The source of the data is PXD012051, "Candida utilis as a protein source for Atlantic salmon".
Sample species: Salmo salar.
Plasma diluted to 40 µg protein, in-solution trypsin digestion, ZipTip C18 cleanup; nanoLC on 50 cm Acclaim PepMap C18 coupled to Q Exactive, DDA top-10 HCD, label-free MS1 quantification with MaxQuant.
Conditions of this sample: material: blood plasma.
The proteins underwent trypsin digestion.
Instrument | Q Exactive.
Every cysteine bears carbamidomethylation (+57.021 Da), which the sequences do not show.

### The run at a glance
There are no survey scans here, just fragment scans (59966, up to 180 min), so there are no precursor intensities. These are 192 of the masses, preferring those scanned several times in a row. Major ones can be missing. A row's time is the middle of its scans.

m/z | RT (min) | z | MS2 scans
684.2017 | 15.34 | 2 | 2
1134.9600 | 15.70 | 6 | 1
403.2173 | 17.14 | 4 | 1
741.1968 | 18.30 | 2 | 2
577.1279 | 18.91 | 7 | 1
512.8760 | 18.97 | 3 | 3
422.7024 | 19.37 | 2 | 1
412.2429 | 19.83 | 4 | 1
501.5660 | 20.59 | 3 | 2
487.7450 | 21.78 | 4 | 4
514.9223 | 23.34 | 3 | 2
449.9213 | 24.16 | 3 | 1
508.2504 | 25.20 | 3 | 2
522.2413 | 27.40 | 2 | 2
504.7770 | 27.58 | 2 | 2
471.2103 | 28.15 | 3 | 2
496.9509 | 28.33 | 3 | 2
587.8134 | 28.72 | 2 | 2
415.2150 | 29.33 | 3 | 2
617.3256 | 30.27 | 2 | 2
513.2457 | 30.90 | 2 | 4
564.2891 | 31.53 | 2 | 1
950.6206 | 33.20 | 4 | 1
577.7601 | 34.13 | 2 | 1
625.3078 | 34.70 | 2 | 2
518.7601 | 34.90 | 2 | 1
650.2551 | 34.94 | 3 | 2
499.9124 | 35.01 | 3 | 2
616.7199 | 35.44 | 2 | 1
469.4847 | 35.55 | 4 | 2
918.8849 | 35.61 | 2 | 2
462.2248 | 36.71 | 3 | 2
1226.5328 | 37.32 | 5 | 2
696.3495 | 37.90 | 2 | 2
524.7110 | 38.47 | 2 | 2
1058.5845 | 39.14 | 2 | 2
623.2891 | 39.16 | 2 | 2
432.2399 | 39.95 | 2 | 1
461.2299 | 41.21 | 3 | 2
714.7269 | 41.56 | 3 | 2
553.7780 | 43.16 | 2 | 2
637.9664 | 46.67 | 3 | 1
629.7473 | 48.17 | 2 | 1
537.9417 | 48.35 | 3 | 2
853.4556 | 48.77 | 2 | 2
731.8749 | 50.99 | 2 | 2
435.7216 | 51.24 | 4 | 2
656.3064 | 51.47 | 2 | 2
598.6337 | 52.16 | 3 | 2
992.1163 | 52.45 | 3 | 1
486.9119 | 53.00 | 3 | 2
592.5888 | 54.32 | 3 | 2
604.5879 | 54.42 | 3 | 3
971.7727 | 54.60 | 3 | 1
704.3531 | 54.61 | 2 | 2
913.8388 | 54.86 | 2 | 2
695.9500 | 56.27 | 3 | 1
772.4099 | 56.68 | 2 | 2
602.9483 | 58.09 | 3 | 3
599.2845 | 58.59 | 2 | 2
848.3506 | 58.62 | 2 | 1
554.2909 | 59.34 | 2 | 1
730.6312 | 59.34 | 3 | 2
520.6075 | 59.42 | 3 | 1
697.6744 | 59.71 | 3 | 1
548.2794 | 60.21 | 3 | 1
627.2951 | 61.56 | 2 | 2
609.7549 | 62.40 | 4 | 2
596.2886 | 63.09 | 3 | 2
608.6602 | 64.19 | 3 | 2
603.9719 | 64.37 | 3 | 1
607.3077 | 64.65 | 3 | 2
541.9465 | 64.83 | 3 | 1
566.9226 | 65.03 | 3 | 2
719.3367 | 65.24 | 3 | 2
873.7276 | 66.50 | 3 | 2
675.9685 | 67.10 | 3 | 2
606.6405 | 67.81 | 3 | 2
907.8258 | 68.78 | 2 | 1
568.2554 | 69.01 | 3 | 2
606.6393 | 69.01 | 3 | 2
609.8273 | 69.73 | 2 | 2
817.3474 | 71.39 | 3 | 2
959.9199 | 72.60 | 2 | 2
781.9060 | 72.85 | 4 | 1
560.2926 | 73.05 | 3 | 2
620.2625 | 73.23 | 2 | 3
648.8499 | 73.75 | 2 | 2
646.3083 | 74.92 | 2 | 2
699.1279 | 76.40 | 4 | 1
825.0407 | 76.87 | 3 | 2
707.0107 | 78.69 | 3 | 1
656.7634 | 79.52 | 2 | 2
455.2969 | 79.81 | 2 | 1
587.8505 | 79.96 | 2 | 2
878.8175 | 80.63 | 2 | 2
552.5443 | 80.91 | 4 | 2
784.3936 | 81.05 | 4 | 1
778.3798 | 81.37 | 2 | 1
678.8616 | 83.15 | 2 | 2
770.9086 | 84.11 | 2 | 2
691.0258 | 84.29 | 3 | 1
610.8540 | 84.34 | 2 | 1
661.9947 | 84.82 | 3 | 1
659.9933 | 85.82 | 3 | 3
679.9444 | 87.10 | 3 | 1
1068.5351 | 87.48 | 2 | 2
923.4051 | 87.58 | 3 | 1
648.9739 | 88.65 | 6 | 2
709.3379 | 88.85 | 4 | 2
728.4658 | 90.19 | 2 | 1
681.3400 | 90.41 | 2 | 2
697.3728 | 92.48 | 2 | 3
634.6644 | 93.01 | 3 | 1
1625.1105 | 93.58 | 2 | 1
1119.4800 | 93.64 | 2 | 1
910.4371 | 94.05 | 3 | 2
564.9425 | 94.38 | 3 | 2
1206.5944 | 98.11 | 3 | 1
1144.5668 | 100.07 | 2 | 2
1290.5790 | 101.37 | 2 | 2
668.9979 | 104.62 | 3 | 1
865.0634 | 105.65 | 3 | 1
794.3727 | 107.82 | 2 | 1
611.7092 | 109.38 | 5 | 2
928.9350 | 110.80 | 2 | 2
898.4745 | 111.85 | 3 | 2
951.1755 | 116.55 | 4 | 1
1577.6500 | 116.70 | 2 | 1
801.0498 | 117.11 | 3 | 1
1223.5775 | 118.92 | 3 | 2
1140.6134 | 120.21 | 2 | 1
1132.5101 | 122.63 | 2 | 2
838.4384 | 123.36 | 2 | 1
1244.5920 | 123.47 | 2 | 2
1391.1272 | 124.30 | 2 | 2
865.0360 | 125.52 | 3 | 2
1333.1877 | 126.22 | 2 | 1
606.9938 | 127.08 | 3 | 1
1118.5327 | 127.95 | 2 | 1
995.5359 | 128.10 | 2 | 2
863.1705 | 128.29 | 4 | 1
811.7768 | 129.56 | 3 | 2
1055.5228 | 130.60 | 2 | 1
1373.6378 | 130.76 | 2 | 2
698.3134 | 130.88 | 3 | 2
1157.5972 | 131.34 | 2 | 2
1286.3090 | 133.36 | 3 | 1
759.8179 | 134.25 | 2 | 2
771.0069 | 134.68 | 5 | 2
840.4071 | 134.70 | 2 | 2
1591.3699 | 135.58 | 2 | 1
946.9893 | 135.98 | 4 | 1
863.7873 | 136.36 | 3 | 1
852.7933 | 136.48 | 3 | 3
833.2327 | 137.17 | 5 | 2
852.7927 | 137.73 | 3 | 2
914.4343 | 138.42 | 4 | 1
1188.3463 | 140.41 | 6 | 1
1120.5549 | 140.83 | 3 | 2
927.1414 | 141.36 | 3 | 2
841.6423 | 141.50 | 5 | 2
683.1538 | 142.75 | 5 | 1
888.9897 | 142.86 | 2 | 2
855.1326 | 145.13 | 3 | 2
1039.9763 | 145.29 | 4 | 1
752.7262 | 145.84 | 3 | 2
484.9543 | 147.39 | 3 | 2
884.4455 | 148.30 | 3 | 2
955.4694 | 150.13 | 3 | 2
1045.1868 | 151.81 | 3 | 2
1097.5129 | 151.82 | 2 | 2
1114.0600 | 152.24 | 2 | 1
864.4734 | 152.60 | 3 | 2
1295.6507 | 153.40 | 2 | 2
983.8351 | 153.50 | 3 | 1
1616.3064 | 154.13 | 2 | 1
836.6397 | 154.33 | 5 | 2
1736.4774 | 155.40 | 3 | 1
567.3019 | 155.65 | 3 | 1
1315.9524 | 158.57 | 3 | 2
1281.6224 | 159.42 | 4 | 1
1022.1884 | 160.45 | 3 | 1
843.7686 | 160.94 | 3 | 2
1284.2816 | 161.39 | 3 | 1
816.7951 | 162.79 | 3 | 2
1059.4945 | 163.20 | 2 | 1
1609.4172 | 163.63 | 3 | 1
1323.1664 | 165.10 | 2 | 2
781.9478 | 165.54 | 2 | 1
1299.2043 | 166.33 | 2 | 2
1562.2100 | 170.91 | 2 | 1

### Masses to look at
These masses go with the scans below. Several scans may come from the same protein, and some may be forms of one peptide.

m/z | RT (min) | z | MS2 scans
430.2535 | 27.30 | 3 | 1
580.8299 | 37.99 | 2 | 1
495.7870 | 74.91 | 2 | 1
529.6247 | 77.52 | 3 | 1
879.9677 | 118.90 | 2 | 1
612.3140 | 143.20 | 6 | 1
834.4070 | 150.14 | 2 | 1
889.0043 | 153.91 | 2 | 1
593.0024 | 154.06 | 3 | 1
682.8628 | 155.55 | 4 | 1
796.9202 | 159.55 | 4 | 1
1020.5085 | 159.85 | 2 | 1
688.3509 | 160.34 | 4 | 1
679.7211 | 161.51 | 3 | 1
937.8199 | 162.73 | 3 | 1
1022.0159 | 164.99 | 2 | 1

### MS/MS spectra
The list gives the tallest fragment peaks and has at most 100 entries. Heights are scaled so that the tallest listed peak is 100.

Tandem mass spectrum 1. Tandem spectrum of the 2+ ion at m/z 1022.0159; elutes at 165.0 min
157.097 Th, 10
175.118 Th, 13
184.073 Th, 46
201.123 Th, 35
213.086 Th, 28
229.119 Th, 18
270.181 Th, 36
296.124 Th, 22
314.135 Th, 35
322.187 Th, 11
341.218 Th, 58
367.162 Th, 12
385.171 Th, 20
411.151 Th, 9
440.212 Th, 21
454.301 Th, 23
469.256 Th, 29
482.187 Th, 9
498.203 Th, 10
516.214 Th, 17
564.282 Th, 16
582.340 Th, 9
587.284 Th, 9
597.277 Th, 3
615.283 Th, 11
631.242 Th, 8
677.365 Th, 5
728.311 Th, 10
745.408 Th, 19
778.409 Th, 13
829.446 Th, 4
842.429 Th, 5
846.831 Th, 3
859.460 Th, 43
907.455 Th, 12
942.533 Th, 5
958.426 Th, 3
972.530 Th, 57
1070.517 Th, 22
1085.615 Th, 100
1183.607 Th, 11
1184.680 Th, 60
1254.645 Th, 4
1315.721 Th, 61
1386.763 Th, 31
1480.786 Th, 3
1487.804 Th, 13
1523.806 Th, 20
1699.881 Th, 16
Top candidate: DLDPDTAMVLINYIFFR (99%)
Protein: Alpha-1-antitrypsin homolog (LOC106608112, A0A1S3SAE4)
Identified fragments: 175.12: y1; 201.12: a2; 213.09: int DP; 229.12: b2; 296.12: int PDT-H2O; 314.14: int PDT; 322.19: y2; 341.22: int LIN; 385.17: int PDTA; 469.26: y3; 516.21: int PDTAM; 582.34: y4; 615.28: int PDTAMV; 728.31: b7; 745.41: y5; 842.43: y6-NH3; 958.43: b9; 972.53: y7; 1085.62: y8; 1184.68: y9; 1315.72: y10; 1386.76: y11; 1487.80: y12; 1699.88: y14

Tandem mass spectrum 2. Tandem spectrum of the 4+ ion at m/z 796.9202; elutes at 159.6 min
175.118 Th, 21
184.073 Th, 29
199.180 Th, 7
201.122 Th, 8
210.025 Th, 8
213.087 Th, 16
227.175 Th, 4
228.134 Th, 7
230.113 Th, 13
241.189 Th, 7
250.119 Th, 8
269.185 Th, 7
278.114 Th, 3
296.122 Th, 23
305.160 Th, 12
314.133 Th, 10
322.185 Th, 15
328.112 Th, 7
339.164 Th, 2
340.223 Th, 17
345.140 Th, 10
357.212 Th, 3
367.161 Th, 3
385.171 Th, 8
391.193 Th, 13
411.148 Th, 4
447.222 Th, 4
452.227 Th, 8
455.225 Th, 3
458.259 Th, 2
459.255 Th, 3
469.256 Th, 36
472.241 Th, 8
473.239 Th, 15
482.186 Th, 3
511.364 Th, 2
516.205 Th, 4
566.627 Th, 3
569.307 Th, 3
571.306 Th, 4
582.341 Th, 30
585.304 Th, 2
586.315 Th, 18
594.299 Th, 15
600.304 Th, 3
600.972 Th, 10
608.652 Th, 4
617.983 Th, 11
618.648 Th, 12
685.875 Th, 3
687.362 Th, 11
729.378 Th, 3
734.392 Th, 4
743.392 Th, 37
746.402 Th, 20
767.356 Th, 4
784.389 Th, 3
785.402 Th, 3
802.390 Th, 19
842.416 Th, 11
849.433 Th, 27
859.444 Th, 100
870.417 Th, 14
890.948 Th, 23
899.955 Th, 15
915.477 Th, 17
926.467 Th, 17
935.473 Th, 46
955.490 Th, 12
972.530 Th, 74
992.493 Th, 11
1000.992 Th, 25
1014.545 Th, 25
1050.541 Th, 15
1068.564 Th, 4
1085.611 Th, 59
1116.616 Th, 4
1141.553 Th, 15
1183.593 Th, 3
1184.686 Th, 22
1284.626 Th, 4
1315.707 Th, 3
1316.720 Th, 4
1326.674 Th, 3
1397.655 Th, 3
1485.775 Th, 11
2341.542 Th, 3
Relative to scan 1, the neutral mass is about 1141.63 Da heavier. Recurring here: scan 1's y1, y2, y3, y4, y7, y8, y9 and y10.
Top candidate: TQDKITDIVKDLDPDTAMVLINYIFFR (99%)
Protein: Alpha-1-antitrypsin homolog (LOC106608112, A0A1S3SAE4)
Identified fragments: 175.12: y1; 199.18: int LI-CO; 213.09: b2-NH3; 227.18: int LI; 228.13: int IN; 230.11: b2; 250.12: int NY-CO; 278.11: int NY; 296.12: int PDT-H2O; 305.16: y2-NH3; 314.13: int PDT; 322.19: y2; 328.11: b3-NH3; 345.14: b3; 357.21: int DKI; 385.17: int PDTA; 391.19: int INY; 452.23: y3-NH3; 455.23: b4-H2O; 458.26: int DKIT; 469.26: y3; 472.24: int KDLD; 473.24: b4; 566.63: b15(3+); 582.34: y4; 586.32: b5; 600.30: b16(3+); 685.88: b12(2+); 687.36: b6; 734.39: b13-H2O(2+); 743.39: b13(2+); 784.39: b7-H2O; 802.39: b7; 842.42: y6-NH3; 849.43: b15(2+); 859.44: y6; 890.95: b16-H2O(2+); 899.96: b16(2+); 915.48: b8; 926.47: b17-H2O(2+); 935.47: b17(2+); 955.49: y7-NH3; 972.53: y7; 992.49: b18-NH3(2+); 1000.99: b18(2+); 1014.55: b9; 1050.54: b19(2+); 1085.61: y8; 1184.69: y9; 1315.71: y10; 1316.72: y10+i; 1485.78: b13

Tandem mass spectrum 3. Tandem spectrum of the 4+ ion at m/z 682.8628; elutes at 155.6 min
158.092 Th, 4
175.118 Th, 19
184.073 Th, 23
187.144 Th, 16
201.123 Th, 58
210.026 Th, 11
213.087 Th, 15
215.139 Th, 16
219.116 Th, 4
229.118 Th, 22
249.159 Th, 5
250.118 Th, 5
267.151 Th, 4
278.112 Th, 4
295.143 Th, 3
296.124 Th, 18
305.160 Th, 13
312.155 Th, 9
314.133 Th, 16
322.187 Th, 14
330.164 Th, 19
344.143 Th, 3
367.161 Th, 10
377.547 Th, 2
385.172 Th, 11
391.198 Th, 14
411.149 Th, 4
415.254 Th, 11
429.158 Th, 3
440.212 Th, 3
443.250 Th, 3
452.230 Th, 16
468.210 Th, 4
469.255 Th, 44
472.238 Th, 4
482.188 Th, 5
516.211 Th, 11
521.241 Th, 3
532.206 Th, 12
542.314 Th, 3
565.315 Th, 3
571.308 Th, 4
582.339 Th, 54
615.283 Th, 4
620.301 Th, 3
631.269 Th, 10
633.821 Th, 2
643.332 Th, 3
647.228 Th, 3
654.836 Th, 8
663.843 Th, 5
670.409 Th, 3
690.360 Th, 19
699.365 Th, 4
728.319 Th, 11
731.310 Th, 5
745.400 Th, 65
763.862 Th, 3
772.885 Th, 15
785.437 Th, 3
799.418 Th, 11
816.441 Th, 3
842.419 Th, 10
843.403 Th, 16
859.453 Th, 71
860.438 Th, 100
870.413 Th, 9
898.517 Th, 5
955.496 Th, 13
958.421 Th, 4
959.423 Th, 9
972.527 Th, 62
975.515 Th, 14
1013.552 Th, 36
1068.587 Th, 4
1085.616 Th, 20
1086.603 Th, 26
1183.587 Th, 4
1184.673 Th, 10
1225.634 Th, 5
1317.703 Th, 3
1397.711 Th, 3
Against scan 2, this peptide measures about 456.23 Da lighter. The peaks in common include that scan's y1, y2, y3, y4, y6, y7, y8 and y9. Shifted by that mass, divided by the ion's charge: that scan's b18(2+) to 772.89 (b14(2+) here).
Top candidate: ITDIVKDLDPDTAM(ox)VLINYIFFR (99%)
Protein: Alpha-1-antitrypsin homolog (LOC106608112, A0A1S3SAE4)
Identified fragments: 158.09: y1-NH3; 175.12: y1; 187.14: a2; 201.12: int DI-CO; 213.09: int DP; 215.14: b2; 229.12: int DI; 250.12: int NY-CO; 267.15: int FF-CO; 278.11: int NY; 295.14: int FF; 296.12: int PDT-H2O; 305.16: y2-NH3; 312.16: b3-H2O; 314.13: int PDT; 322.19: y2; 330.16: b3; 344.14: int DLD; 385.17: int PDTA; 391.20: int INY; 415.25: a4; 429.16: int DPDT; 443.25: b4; 452.23: y3-NH3; 469.26: y3; 472.24: int KDLD; 532.21: int PDTAM(ox); 542.31: b5; 565.32: y4-NH3; 582.34: y4; 654.84: b12-H2O(2+); 663.84: b12(2+); 670.41: b6; 690.36: b13-H2O(2+); 699.37: b13(2+); 745.40: y5; 763.86: b14-H2O(2+); 772.89: b14(2+); 785.44: b7; 842.42: y6-NH3; 859.45: y6; 898.52: b8; 955.50: y7-NH3; 972.53: y7; 1013.55: b9; 1068.59: y8-NH3; 1085.62: y8; 1184.67: y9; 1225.63: b11; 1397.71: b13

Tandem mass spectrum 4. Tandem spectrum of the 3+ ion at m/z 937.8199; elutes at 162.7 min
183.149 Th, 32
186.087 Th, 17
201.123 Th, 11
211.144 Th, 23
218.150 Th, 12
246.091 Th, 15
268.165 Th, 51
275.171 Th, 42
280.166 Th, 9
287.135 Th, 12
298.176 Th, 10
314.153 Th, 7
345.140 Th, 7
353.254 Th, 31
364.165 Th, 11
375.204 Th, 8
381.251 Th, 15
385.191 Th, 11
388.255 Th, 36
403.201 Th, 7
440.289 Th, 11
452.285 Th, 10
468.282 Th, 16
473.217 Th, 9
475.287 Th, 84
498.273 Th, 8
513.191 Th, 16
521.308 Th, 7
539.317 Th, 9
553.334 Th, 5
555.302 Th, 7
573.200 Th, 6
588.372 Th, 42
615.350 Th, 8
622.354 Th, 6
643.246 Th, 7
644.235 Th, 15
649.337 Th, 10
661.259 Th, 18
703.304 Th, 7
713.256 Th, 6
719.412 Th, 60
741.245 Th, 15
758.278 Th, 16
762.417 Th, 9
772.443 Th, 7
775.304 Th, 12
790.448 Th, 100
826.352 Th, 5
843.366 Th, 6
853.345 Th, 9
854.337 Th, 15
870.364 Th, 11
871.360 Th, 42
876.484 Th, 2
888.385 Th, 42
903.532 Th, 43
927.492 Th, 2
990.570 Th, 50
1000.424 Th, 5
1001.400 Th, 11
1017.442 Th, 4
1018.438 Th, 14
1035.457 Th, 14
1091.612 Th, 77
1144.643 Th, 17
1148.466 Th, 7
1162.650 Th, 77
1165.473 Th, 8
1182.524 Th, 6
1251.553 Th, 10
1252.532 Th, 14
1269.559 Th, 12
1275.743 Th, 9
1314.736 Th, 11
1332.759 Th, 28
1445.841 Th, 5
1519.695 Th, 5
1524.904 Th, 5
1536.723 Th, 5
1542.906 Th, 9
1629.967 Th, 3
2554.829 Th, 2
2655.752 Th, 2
Top candidate: ANTENMNIFFSPLGIATSLAMLSLGAK (99%)
Protein: Alpha-1-antitrypsin homolog (LOC106608112, A0A1S3SAE4)
Identified fragments: 183.15: int PL-CO; 186.09: b2; 201.12: y2-NH3; 211.14: int PL; 218.15: y2; 246.09: int NM; 268.17: int PLG; 275.17: y3; 280.17: int SPL-H2O; 287.14: b3; 298.18: int SPL; 345.14: int NTE; 375.20: int NIF; 381.25: int PLGI; 388.26: y4; 403.20: int SLAM; 452.29: int PLGIA; 473.22: int NMNI; 475.29: y5; 513.19: b5-NH3; 553.33: int PLGIAT; 588.37: y6; 643.25: b6-H2O; 644.24: b6-NH3; 661.26: b6; 719.41: y7; 758.28: b7-NH3; 772.44: y8-H2O; 775.30: b7; 790.45: y8; 871.36: b8-NH3; 888.39: b8; 903.53: y9; 990.57: y10; 1017.44: b9-H2O; 1018.44: b9-NH3; 1035.46: b9; 1091.61: y11; 1144.64: y12-H2O; 1162.65: y12; 1182.52: b10; 1251.55: b11-H2O; 1252.53: b11-NH3; 1269.56: b11; 1275.74: y13; 1314.74: y14-H2O; 1332.76: y14; 1445.84: y15; 1519.70: b14-NH3; 1536.72: b14

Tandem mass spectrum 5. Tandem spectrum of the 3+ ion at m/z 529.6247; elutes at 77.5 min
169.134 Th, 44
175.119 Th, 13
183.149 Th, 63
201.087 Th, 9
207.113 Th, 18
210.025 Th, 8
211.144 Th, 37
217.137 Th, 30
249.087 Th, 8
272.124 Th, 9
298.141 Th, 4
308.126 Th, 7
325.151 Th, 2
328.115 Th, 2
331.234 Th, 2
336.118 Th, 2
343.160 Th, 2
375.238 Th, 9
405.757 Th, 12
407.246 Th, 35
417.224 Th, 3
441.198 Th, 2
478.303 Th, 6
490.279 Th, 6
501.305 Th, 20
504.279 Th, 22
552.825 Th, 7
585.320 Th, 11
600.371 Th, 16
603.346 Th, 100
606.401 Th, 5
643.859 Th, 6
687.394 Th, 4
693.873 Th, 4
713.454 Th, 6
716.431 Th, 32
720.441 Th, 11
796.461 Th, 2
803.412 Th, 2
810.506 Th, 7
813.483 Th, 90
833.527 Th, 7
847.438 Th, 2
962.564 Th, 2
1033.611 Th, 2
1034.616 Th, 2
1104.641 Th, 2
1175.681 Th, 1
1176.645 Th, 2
Top candidate: NPAEAAAEINKFIAK (90%)
Protein: Alpha-1-antitrypsin homolog (LOC106608112, A0A1S3SAE4)
Identified fragments: 331.23: y3; 478.30: y4; 552.83: y10(2+); 606.40: y5; 643.86: y12-H2O(2+); 720.44: y6; 833.53: y7; 962.56: y8; 1033.61: y9; 1034.62: y9+i; 1104.64: y10; 1175.68: y11

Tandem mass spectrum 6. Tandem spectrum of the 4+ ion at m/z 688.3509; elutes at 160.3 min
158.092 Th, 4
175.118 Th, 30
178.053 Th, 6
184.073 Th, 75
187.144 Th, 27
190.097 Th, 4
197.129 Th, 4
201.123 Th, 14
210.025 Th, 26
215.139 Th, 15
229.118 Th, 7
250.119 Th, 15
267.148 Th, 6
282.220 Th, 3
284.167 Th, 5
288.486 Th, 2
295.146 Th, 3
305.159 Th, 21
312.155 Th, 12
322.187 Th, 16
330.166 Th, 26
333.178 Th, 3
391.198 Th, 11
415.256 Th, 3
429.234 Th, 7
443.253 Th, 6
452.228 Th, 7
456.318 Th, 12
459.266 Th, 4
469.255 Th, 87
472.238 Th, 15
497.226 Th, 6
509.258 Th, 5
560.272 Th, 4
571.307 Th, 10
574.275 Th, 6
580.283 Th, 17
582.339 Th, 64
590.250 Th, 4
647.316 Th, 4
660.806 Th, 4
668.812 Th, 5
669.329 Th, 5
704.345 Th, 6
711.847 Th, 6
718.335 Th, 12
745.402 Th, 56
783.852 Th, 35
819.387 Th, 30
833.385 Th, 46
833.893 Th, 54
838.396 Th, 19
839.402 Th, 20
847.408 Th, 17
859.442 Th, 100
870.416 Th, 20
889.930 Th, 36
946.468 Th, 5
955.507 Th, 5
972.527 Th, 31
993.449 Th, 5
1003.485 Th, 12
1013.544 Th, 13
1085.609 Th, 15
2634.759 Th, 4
Against scan 3, the neutral mass is about 21.95 Da heavier. Recurring here: scan 3's y1, y2, y3, y4, y5, y6, y7 and y8. Shifted by that mass, divided by the ion's charge: scan 3's b14(2+) to 783.85.
Top candidate: ITDIVKDLDPDTAMVLINYIFFR plus a calcium ion in place of two protons (+37.947 Da), site not determined (90%)
Protein: Alpha-1-antitrypsin homolog (LOC106608112, A0A1S3SAE4)
Identified fragments: 158.09: y1-NH3; 175.12: y1; 187.14: a2; 197.13: b2-H2O; 201.12: int DI-CO; 215.14: b2; 229.12: int DI; 267.15: int FF-CO; 295.15: int FF; 305.16: y2-NH3; 312.16: b3-H2O; 322.19: y2; 330.17: b3; 391.20: int INY; 415.26: a4; 429.23: int TDIV; 443.25: b4; 452.23: y3-NH3; 469.26: y3; 472.24: int KDLD; 582.34: y4; 718.34: b13(2+); 745.40: y5; 783.85: b14(2+); 833.39: b15(2+); 833.89: b15(2+)+i; 859.44: y6; 889.93: b16(2+); 946.47: b17(2+); 955.51: y7-NH3; 972.53: y7; 1003.49: b18(2+); 1013.54: b9; 1085.61: y8

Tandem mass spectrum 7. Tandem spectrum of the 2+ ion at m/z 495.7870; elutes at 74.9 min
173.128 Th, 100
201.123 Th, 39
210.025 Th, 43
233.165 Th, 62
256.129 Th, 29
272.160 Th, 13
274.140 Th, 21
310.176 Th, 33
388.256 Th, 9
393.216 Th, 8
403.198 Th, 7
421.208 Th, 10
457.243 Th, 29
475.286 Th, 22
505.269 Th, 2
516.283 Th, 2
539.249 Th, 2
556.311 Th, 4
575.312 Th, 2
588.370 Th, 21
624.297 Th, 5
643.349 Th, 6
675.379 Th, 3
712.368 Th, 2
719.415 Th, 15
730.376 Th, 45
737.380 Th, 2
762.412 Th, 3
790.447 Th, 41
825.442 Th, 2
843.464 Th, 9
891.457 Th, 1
Relative to scan 4, this peptide measures about 1820.88 Da lighter. The peaks in common include scan 4's y4, y5, y6, y7 and y8.
Top candidate: SLAMLSLGAK (99%)
Protein: Alpha-1-antitrypsin homolog (LOC106608112, A0A1S3SAE4)
Identified fragments: 173.13: a2; 201.12: b2; 272.16: b3; 388.26: y4; 403.20: b4; 475.29: y5; 516.28: b5; 588.37: y6; 719.42: y7; 790.45: y8

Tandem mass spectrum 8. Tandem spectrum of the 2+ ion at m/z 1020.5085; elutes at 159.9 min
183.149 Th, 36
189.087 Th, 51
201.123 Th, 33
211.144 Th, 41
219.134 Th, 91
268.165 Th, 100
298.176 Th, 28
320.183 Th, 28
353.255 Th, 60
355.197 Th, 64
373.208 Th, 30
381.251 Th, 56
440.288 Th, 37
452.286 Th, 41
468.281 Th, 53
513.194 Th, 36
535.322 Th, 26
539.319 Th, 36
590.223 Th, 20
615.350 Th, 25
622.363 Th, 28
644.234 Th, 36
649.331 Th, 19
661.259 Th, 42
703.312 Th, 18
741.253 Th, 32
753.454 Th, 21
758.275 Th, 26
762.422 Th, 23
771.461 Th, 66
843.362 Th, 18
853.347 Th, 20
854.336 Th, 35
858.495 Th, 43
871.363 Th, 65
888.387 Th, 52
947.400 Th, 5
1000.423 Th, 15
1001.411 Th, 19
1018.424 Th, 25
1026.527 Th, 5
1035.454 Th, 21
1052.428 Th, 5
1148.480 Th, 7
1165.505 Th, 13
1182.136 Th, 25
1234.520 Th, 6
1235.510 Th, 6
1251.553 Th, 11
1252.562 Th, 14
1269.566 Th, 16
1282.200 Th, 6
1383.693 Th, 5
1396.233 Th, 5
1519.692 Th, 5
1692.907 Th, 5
Compared with scan 4, this peptide measures about 771.44 Da lighter. Shared peaks include scan 4's b6, b8, b9 and b11. Moved by the same mass: scan 4's y10 to 219.13 (y2 here), y11 to 320.18 (y3 here).
Top candidate: ANTENMNIFFSPLGIATSL (90%)
Protein: Alpha-1-antitrypsin homolog (LOC106608112, A0A1S3SAE4)
Identified fragments: 201.12: y2-H2O; 219.13: y2; 268.17: int PLG; 298.18: int SPL; 320.18: y3; 355.20: int SPLG; 373.21: y4-H2O; 381.25: int PLGI; 452.29: int PLGIA; 513.19: b5-NH3; 644.23: b6-NH3; 661.26: b6; 753.45: y8-H2O; 758.28: b7-NH3; 771.46: y8; 858.50: y9; 871.36: b8-NH3; 888.39: b8; 1018.42: b9-NH3; 1035.45: b9; 1165.51: b10-NH3; 1251.55: b11-H2O; 1252.56: b11-H2O+i; 1269.57: b11; 1519.69: b14-NH3

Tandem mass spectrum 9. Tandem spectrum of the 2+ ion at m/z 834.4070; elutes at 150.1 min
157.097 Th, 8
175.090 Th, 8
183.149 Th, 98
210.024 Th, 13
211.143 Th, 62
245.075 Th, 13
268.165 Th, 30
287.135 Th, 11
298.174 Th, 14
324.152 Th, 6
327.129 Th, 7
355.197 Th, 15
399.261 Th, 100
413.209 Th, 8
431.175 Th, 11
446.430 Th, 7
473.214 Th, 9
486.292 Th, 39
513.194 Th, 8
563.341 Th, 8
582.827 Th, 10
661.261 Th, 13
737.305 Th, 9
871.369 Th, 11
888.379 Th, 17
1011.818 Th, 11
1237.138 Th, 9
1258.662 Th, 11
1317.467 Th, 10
Against scan 8, this peptide measures about 372.20 Da lighter. Shared peaks include that scan's b6. Moved by the same mass: scan 8's y8 to 399.26 (y4 here), y9 to 486.29 (y5 here).
Top candidate: ANTENMNIFFSPLGI (90%)
Protein: Alpha-1-antitrypsin homolog (LOC106608112, A0A1S3SAE4)
Identified fragments: 268.17: int PLG; 287.14: b3; 298.17: int SPL; 355.20: int SPLG; 399.26: y4; 473.21: int NMNI; 486.29: y5; 513.19: b5-NH3; 661.26: b6; 871.37: b8-NH3

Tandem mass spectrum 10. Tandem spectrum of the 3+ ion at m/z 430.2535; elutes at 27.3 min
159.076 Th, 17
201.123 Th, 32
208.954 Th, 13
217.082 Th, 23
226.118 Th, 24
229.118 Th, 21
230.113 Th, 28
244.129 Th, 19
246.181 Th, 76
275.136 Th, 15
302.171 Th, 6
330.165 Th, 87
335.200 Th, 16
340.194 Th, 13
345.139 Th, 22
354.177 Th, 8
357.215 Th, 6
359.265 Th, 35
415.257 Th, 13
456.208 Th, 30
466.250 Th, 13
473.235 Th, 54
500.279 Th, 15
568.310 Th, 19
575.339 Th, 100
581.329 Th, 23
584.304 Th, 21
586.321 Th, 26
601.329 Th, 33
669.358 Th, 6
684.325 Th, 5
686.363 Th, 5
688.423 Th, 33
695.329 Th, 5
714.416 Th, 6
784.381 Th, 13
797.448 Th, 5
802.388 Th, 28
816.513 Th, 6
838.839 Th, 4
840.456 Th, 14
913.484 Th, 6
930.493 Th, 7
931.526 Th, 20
Top candidate: KTQDKITDIVK (99%)
Protein: Alpha-1-antitrypsin homolog (LOC106608112, A0A1S3SAE4)
Identified fragments: 201.12: int DI-CO; 217.08: int TD; 229.12: int DI; 230.11: int TQ; 244.13: int DK; 246.18: y2; 330.17: int ITD; 340.19: b3-H2O; 345.14: int TQD; 357.22: int DKI; 359.27: y3; 456.21: b4-NH3; 473.24: b4; 575.34: y5; 584.30: b5-NH3; 601.33: b5; 688.42: y6; 714.42: b6; 797.45: b7-H2O; 816.51: y7; 930.49: b8

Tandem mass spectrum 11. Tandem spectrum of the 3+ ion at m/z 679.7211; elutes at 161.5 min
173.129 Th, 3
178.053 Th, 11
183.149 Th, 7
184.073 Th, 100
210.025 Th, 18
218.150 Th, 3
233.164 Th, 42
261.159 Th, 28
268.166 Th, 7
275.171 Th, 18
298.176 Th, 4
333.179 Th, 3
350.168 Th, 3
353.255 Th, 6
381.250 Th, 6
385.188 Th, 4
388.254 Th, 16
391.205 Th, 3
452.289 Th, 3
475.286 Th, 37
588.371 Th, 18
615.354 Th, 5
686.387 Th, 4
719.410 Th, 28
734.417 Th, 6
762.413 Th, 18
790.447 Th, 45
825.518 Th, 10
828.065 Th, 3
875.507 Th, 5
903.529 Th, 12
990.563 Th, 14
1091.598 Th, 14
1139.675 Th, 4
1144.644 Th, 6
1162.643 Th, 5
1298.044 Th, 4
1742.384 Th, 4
Relative to scan 4, this peptide measures about 774.30 Da lighter. Shared peaks include that scan's y5, y6, y7, y8, y9, y10, y11 and y12. Shifted by that mass: that scan's b9 to 261.16 (b2 here), b14 to 762.41 (b7 here).
Top candidate: IFFSPLGIATSLAMLSLGAK (99%)
Protein: Alpha-1-antitrypsin homolog (LOC106608112, A0A1S3SAE4)
Identified fragments: 218.15: y2; 233.16: a2; 261.16: b2; 268.17: int PLG; 275.17: y3; 298.18: int SPL; 381.25: int PLGI; 388.25: y4; 452.29: int PLGIA; 475.29: y5; 588.37: y6; 719.41: y7; 734.42: a7; 762.41: b7; 790.45: y8; 875.51: b8; 903.53: y9; 990.56: y10; 1091.60: y11; 1144.64: y12-H2O; 1162.64: y12

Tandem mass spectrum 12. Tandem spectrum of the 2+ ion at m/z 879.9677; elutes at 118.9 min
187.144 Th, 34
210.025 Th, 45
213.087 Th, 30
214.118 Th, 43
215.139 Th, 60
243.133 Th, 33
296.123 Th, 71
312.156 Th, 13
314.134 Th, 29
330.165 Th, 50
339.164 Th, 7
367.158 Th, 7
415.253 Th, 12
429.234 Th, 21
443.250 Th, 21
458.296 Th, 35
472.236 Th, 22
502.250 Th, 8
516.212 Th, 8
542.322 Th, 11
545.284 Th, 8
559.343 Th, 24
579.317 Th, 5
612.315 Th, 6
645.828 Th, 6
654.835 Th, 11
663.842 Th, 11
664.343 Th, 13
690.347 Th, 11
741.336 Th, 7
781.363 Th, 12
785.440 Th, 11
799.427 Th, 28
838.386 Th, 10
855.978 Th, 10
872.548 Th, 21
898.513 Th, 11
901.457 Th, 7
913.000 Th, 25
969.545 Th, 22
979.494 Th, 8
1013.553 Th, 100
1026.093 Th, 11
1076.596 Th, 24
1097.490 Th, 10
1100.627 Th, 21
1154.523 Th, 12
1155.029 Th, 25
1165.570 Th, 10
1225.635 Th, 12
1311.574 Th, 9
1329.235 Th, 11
Against scan 3, this peptide measures about 969.50 Da lighter. Shared peaks include that scan's b3, b4, b5, b7, b8, b9, b11 and b12(2+).
Top candidate: ITDIVKDLDPDTAMVL (99%)
Protein: Alpha-1-antitrypsin homolog (LOC106608112, A0A1S3SAE4)
Identified fragments: 187.14: a2; 215.14: b2; 296.12: int PDT-H2O; 312.16: b3-H2O; 314.13: int PDT; 330.17: b3; 415.25: a4; 429.23: int TDIV; 443.25: b4; 472.24: int KDLD; 516.21: int PDTAM; 542.32: b5; 654.84: b12-H2O(2+); 663.84: b12(2+); 664.34: b12(2+)+i; 690.35: b13-H2O(2+); 785.44: b7; 898.51: b8; 1013.55: b9; 1225.64: b11

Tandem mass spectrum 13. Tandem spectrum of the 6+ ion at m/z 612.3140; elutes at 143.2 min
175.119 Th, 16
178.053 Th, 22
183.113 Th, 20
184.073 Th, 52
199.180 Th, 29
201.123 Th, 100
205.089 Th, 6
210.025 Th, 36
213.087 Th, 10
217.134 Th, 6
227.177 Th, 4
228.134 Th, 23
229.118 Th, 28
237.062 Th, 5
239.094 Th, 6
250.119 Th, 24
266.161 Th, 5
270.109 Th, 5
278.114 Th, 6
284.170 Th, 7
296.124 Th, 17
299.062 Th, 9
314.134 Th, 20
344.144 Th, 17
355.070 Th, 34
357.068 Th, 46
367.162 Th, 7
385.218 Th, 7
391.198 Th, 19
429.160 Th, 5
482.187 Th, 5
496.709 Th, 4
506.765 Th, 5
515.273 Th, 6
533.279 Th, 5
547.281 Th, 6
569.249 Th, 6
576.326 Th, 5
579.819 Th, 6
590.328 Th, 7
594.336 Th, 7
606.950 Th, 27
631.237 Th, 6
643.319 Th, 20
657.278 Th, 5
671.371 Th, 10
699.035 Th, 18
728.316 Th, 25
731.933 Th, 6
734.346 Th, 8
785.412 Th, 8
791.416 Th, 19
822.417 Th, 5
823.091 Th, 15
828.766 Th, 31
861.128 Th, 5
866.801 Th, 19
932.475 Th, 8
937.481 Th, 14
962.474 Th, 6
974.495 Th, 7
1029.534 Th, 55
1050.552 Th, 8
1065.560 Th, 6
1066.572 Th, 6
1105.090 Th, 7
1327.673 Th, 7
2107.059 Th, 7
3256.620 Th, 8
Top candidate: DLDPDTAMVLIN(deam)YIFFRGKWDKPFDATLTHK (20%); else DLDPDTAMVLINYIFFR(cit)GKWDKPFDATLTHK (10%); else something unlisted (70%)
Positional isomers that this scan does not fully resolve.
Protein: Alpha-1-antitrypsin homolog (LOC106608112, A0A1S3SAE4), if the peptide is right
Identified fragments for the first candidate: 201.12: a2; 229.12: b2; 266.16: y2-H2O; 284.17: y2; 296.12: int PDT-H2O; 314.13: int PDT; 344.14: b3; 385.22: y3; 429.16: int DPDT; 506.77: y9-NH3(2+); 515.27: y9(2+); 657.28: b6; 728.32: b7; 785.41: y7; 822.42: y14(2+); 866.80: y21(3+); 932.48: y8; 1029.53: y9

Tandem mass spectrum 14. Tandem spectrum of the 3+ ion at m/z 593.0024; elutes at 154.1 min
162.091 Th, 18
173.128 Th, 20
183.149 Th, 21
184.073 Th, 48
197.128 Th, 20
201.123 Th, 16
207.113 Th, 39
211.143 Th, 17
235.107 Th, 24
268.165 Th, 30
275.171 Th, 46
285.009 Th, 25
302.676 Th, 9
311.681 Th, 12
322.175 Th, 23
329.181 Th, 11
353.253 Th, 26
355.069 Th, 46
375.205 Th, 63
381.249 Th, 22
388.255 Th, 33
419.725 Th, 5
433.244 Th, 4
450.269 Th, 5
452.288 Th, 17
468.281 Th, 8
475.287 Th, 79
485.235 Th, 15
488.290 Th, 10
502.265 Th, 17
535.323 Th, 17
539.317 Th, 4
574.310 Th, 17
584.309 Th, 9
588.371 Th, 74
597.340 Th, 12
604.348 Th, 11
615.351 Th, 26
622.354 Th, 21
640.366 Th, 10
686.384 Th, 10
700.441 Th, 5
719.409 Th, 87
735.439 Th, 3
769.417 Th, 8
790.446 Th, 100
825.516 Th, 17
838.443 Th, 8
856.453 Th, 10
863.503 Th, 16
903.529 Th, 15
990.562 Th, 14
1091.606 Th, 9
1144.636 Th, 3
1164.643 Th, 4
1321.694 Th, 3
Against scan 11, this peptide measures about 260.16 Da lighter. Recurring here: scan 11's y4, y5, y6, y7, y8, y9, y10 and y11. Shifted by that mass: scan 11's b7 to 502.27 (b5 here), b8 to 615.35 (b6 here).
Top candidate: FSPLGIATSLAMLSLGAK (99%)
Protein: Alpha-1-antitrypsin homolog (LOC106608112, A0A1S3SAE4)
Identified fragments: 183.15: int PL-CO; 201.12: y2-NH3; 207.11: a2; 211.14: int PL; 235.11: b2; 268.17: int PLG; 275.17: y3; 329.18: int SLGA; 381.25: int PLGI; 388.26: y4; 452.29: int PLGIA; 475.29: y5; 502.27: b5; 588.37: y6; 597.34: b6-H2O; 615.35: b6; 686.38: b7; 719.41: y7; 769.42: b8-H2O; 790.45: y8; 856.45: b9-H2O; 903.53: y9; 990.56: y10; 1091.61: y11; 1144.64: y12-H2O

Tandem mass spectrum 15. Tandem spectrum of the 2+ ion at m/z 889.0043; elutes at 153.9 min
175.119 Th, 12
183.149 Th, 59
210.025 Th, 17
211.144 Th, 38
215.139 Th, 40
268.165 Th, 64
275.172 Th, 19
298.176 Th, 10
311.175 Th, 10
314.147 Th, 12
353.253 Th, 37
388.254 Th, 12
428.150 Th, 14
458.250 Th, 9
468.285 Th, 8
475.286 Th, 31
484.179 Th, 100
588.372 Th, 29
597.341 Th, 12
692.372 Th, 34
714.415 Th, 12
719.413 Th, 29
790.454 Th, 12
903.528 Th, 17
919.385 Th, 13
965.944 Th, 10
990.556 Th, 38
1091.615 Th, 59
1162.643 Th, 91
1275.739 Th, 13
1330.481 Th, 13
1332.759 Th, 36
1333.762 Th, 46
The same neutral mass as scan 14, in a different charge state and at about the same time. Recurring here: that scan's y4, y5, y6, y7, y8, y9, y10 and y11.
Top candidate: FSPLGIATSLAMLSLGAK (99%)
Protein: Alpha-1-antitrypsin homolog (LOC106608112, A0A1S3SAE4)
Identified fragments: 183.15: int PL-CO; 211.14: int PL; 268.17: int PLG; 275.17: y3; 298.18: int SPL; 314.15: b3-H2O; 388.25: y4; 475.29: y5; 588.37: y6; 597.34: b6-H2O; 714.42: y15-H2O(2+); 719.41: y7; 790.45: y8; 903.53: y9; 990.56: y10; 1091.62: y11; 1162.64: y12; 1275.74: y13; 1332.76: y14; 1333.76: y14+i

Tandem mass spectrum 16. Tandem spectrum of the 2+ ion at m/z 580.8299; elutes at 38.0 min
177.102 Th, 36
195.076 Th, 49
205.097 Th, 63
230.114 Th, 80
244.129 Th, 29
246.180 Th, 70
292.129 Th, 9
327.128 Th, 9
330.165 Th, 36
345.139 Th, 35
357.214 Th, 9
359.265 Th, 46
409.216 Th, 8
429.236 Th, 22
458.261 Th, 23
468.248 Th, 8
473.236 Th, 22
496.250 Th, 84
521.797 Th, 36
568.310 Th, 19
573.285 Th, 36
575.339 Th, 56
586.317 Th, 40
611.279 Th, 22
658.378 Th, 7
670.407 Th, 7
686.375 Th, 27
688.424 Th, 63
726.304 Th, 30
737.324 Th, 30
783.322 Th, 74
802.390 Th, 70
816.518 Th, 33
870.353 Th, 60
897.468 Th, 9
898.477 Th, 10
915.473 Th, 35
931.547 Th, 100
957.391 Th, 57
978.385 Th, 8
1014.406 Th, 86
Against scan 10, the neutral mass is about 128.09 Da lighter. Recurring here: that scan's y2, y3, y5, y6 and y7. Moved by the same mass: that scan's b4 to 345.14 (b3 here), b5 to 473.24 (b4 here), b6 to 586.32 (b5 here), b8 to 802.39 (b7 here).
Top candidate: TQDKITDIVK (99%)
Protein: Alpha-1-antitrypsin homolog (LOC106608112, A0A1S3SAE4)
Identified fragments: 230.11: b2; 244.13: int DK; 246.18: y2; 327.13: b3-H2O; 330.17: int ITD; 345.14: b3; 357.21: int DKI; 359.27: y3; 429.24: int TDIV; 458.26: int DKIT; 473.24: b4; 521.80: y9-NH3(2+); 568.31: b5-H2O; 575.34: y5; 586.32: b5; 670.41: y6-H2O; 688.42: y6; 802.39: b7; 816.52: y7; 897.47: b8-H2O; 898.48: b8-H2O+i; 915.47: b8; 931.55: y8

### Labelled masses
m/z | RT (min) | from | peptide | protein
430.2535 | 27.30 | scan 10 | KTQDKITDIVK | Alpha-1-antitrypsin homolog (A0A1S3SAE4)
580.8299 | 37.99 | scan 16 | TQDKITDIVK | Alpha-1-antitrypsin homolog (A0A1S3SAE4)
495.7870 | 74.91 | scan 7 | SLAMLSLGAK | Alpha-1-antitrypsin homolog (A0A1S3SAE4)
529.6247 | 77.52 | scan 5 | NPAEAAAEINKFIAK | Alpha-1-antitrypsin homolog (A0A1S3SAE4)
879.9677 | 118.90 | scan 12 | ITDIVKDLDPDTAMVL | Alpha-1-antitrypsin homolog (A0A1S3SAE4)
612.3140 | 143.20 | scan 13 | DLDPDTAMVLIN(deam)YIFFRGKWDKPFDATLTHK (only a guess) | Alpha-1-antitrypsin homolog (A0A1S3SAE4), if the peptide is right
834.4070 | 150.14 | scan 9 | ANTENMNIFFSPLGI | Alpha-1-antitrypsin homolog (A0A1S3SAE4)
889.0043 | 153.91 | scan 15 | FSPLGIATSLAMLSLGAK | Alpha-1-antitrypsin homolog (A0A1S3SAE4)
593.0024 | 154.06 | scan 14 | FSPLGIATSLAMLSLGAK | Alpha-1-antitrypsin homolog (A0A1S3SAE4)
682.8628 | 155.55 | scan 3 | ITDIVKDLDPDTAM(ox)VLINYIFFR | Alpha-1-antitrypsin homolog (A0A1S3SAE4)
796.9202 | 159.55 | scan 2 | TQDKITDIVKDLDPDTAMVLINYIFFR | Alpha-1-antitrypsin homolog (A0A1S3SAE4)
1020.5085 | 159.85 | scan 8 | ANTENMNIFFSPLGIATSL | Alpha-1-antitrypsin homolog (A0A1S3SAE4)
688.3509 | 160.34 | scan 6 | ITDIVKDLDPDTAMVLINYIFFR plus a calcium ion in place of two protons (+37.947 Da), site not determined | Alpha-1-antitrypsin homolog (A0A1S3SAE4)
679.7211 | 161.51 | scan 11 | IFFSPLGIATSLAMLSLGAK | Alpha-1-antitrypsin homolog (A0A1S3SAE4)
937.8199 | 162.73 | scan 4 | ANTENMNIFFSPLGIATSLAMLSLGAK | Alpha-1-antitrypsin homolog (A0A1S3SAE4)
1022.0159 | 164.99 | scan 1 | DLDPDTAMVLINYIFFR | Alpha-1-antitrypsin homolog (A0A1S3SAE4)

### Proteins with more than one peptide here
- Scans 1, 2, 3, 4, 5, 6, 7, 8, 9, 10, 11, 12, 14, 15 and 16: 13 peptides of Alpha-1-antitrypsin homolog (LOC106608112, A0A1S3SAE4). These scans cover residues 77-103 and 181-223 of its 426 residues. Scan 13 may belong here too.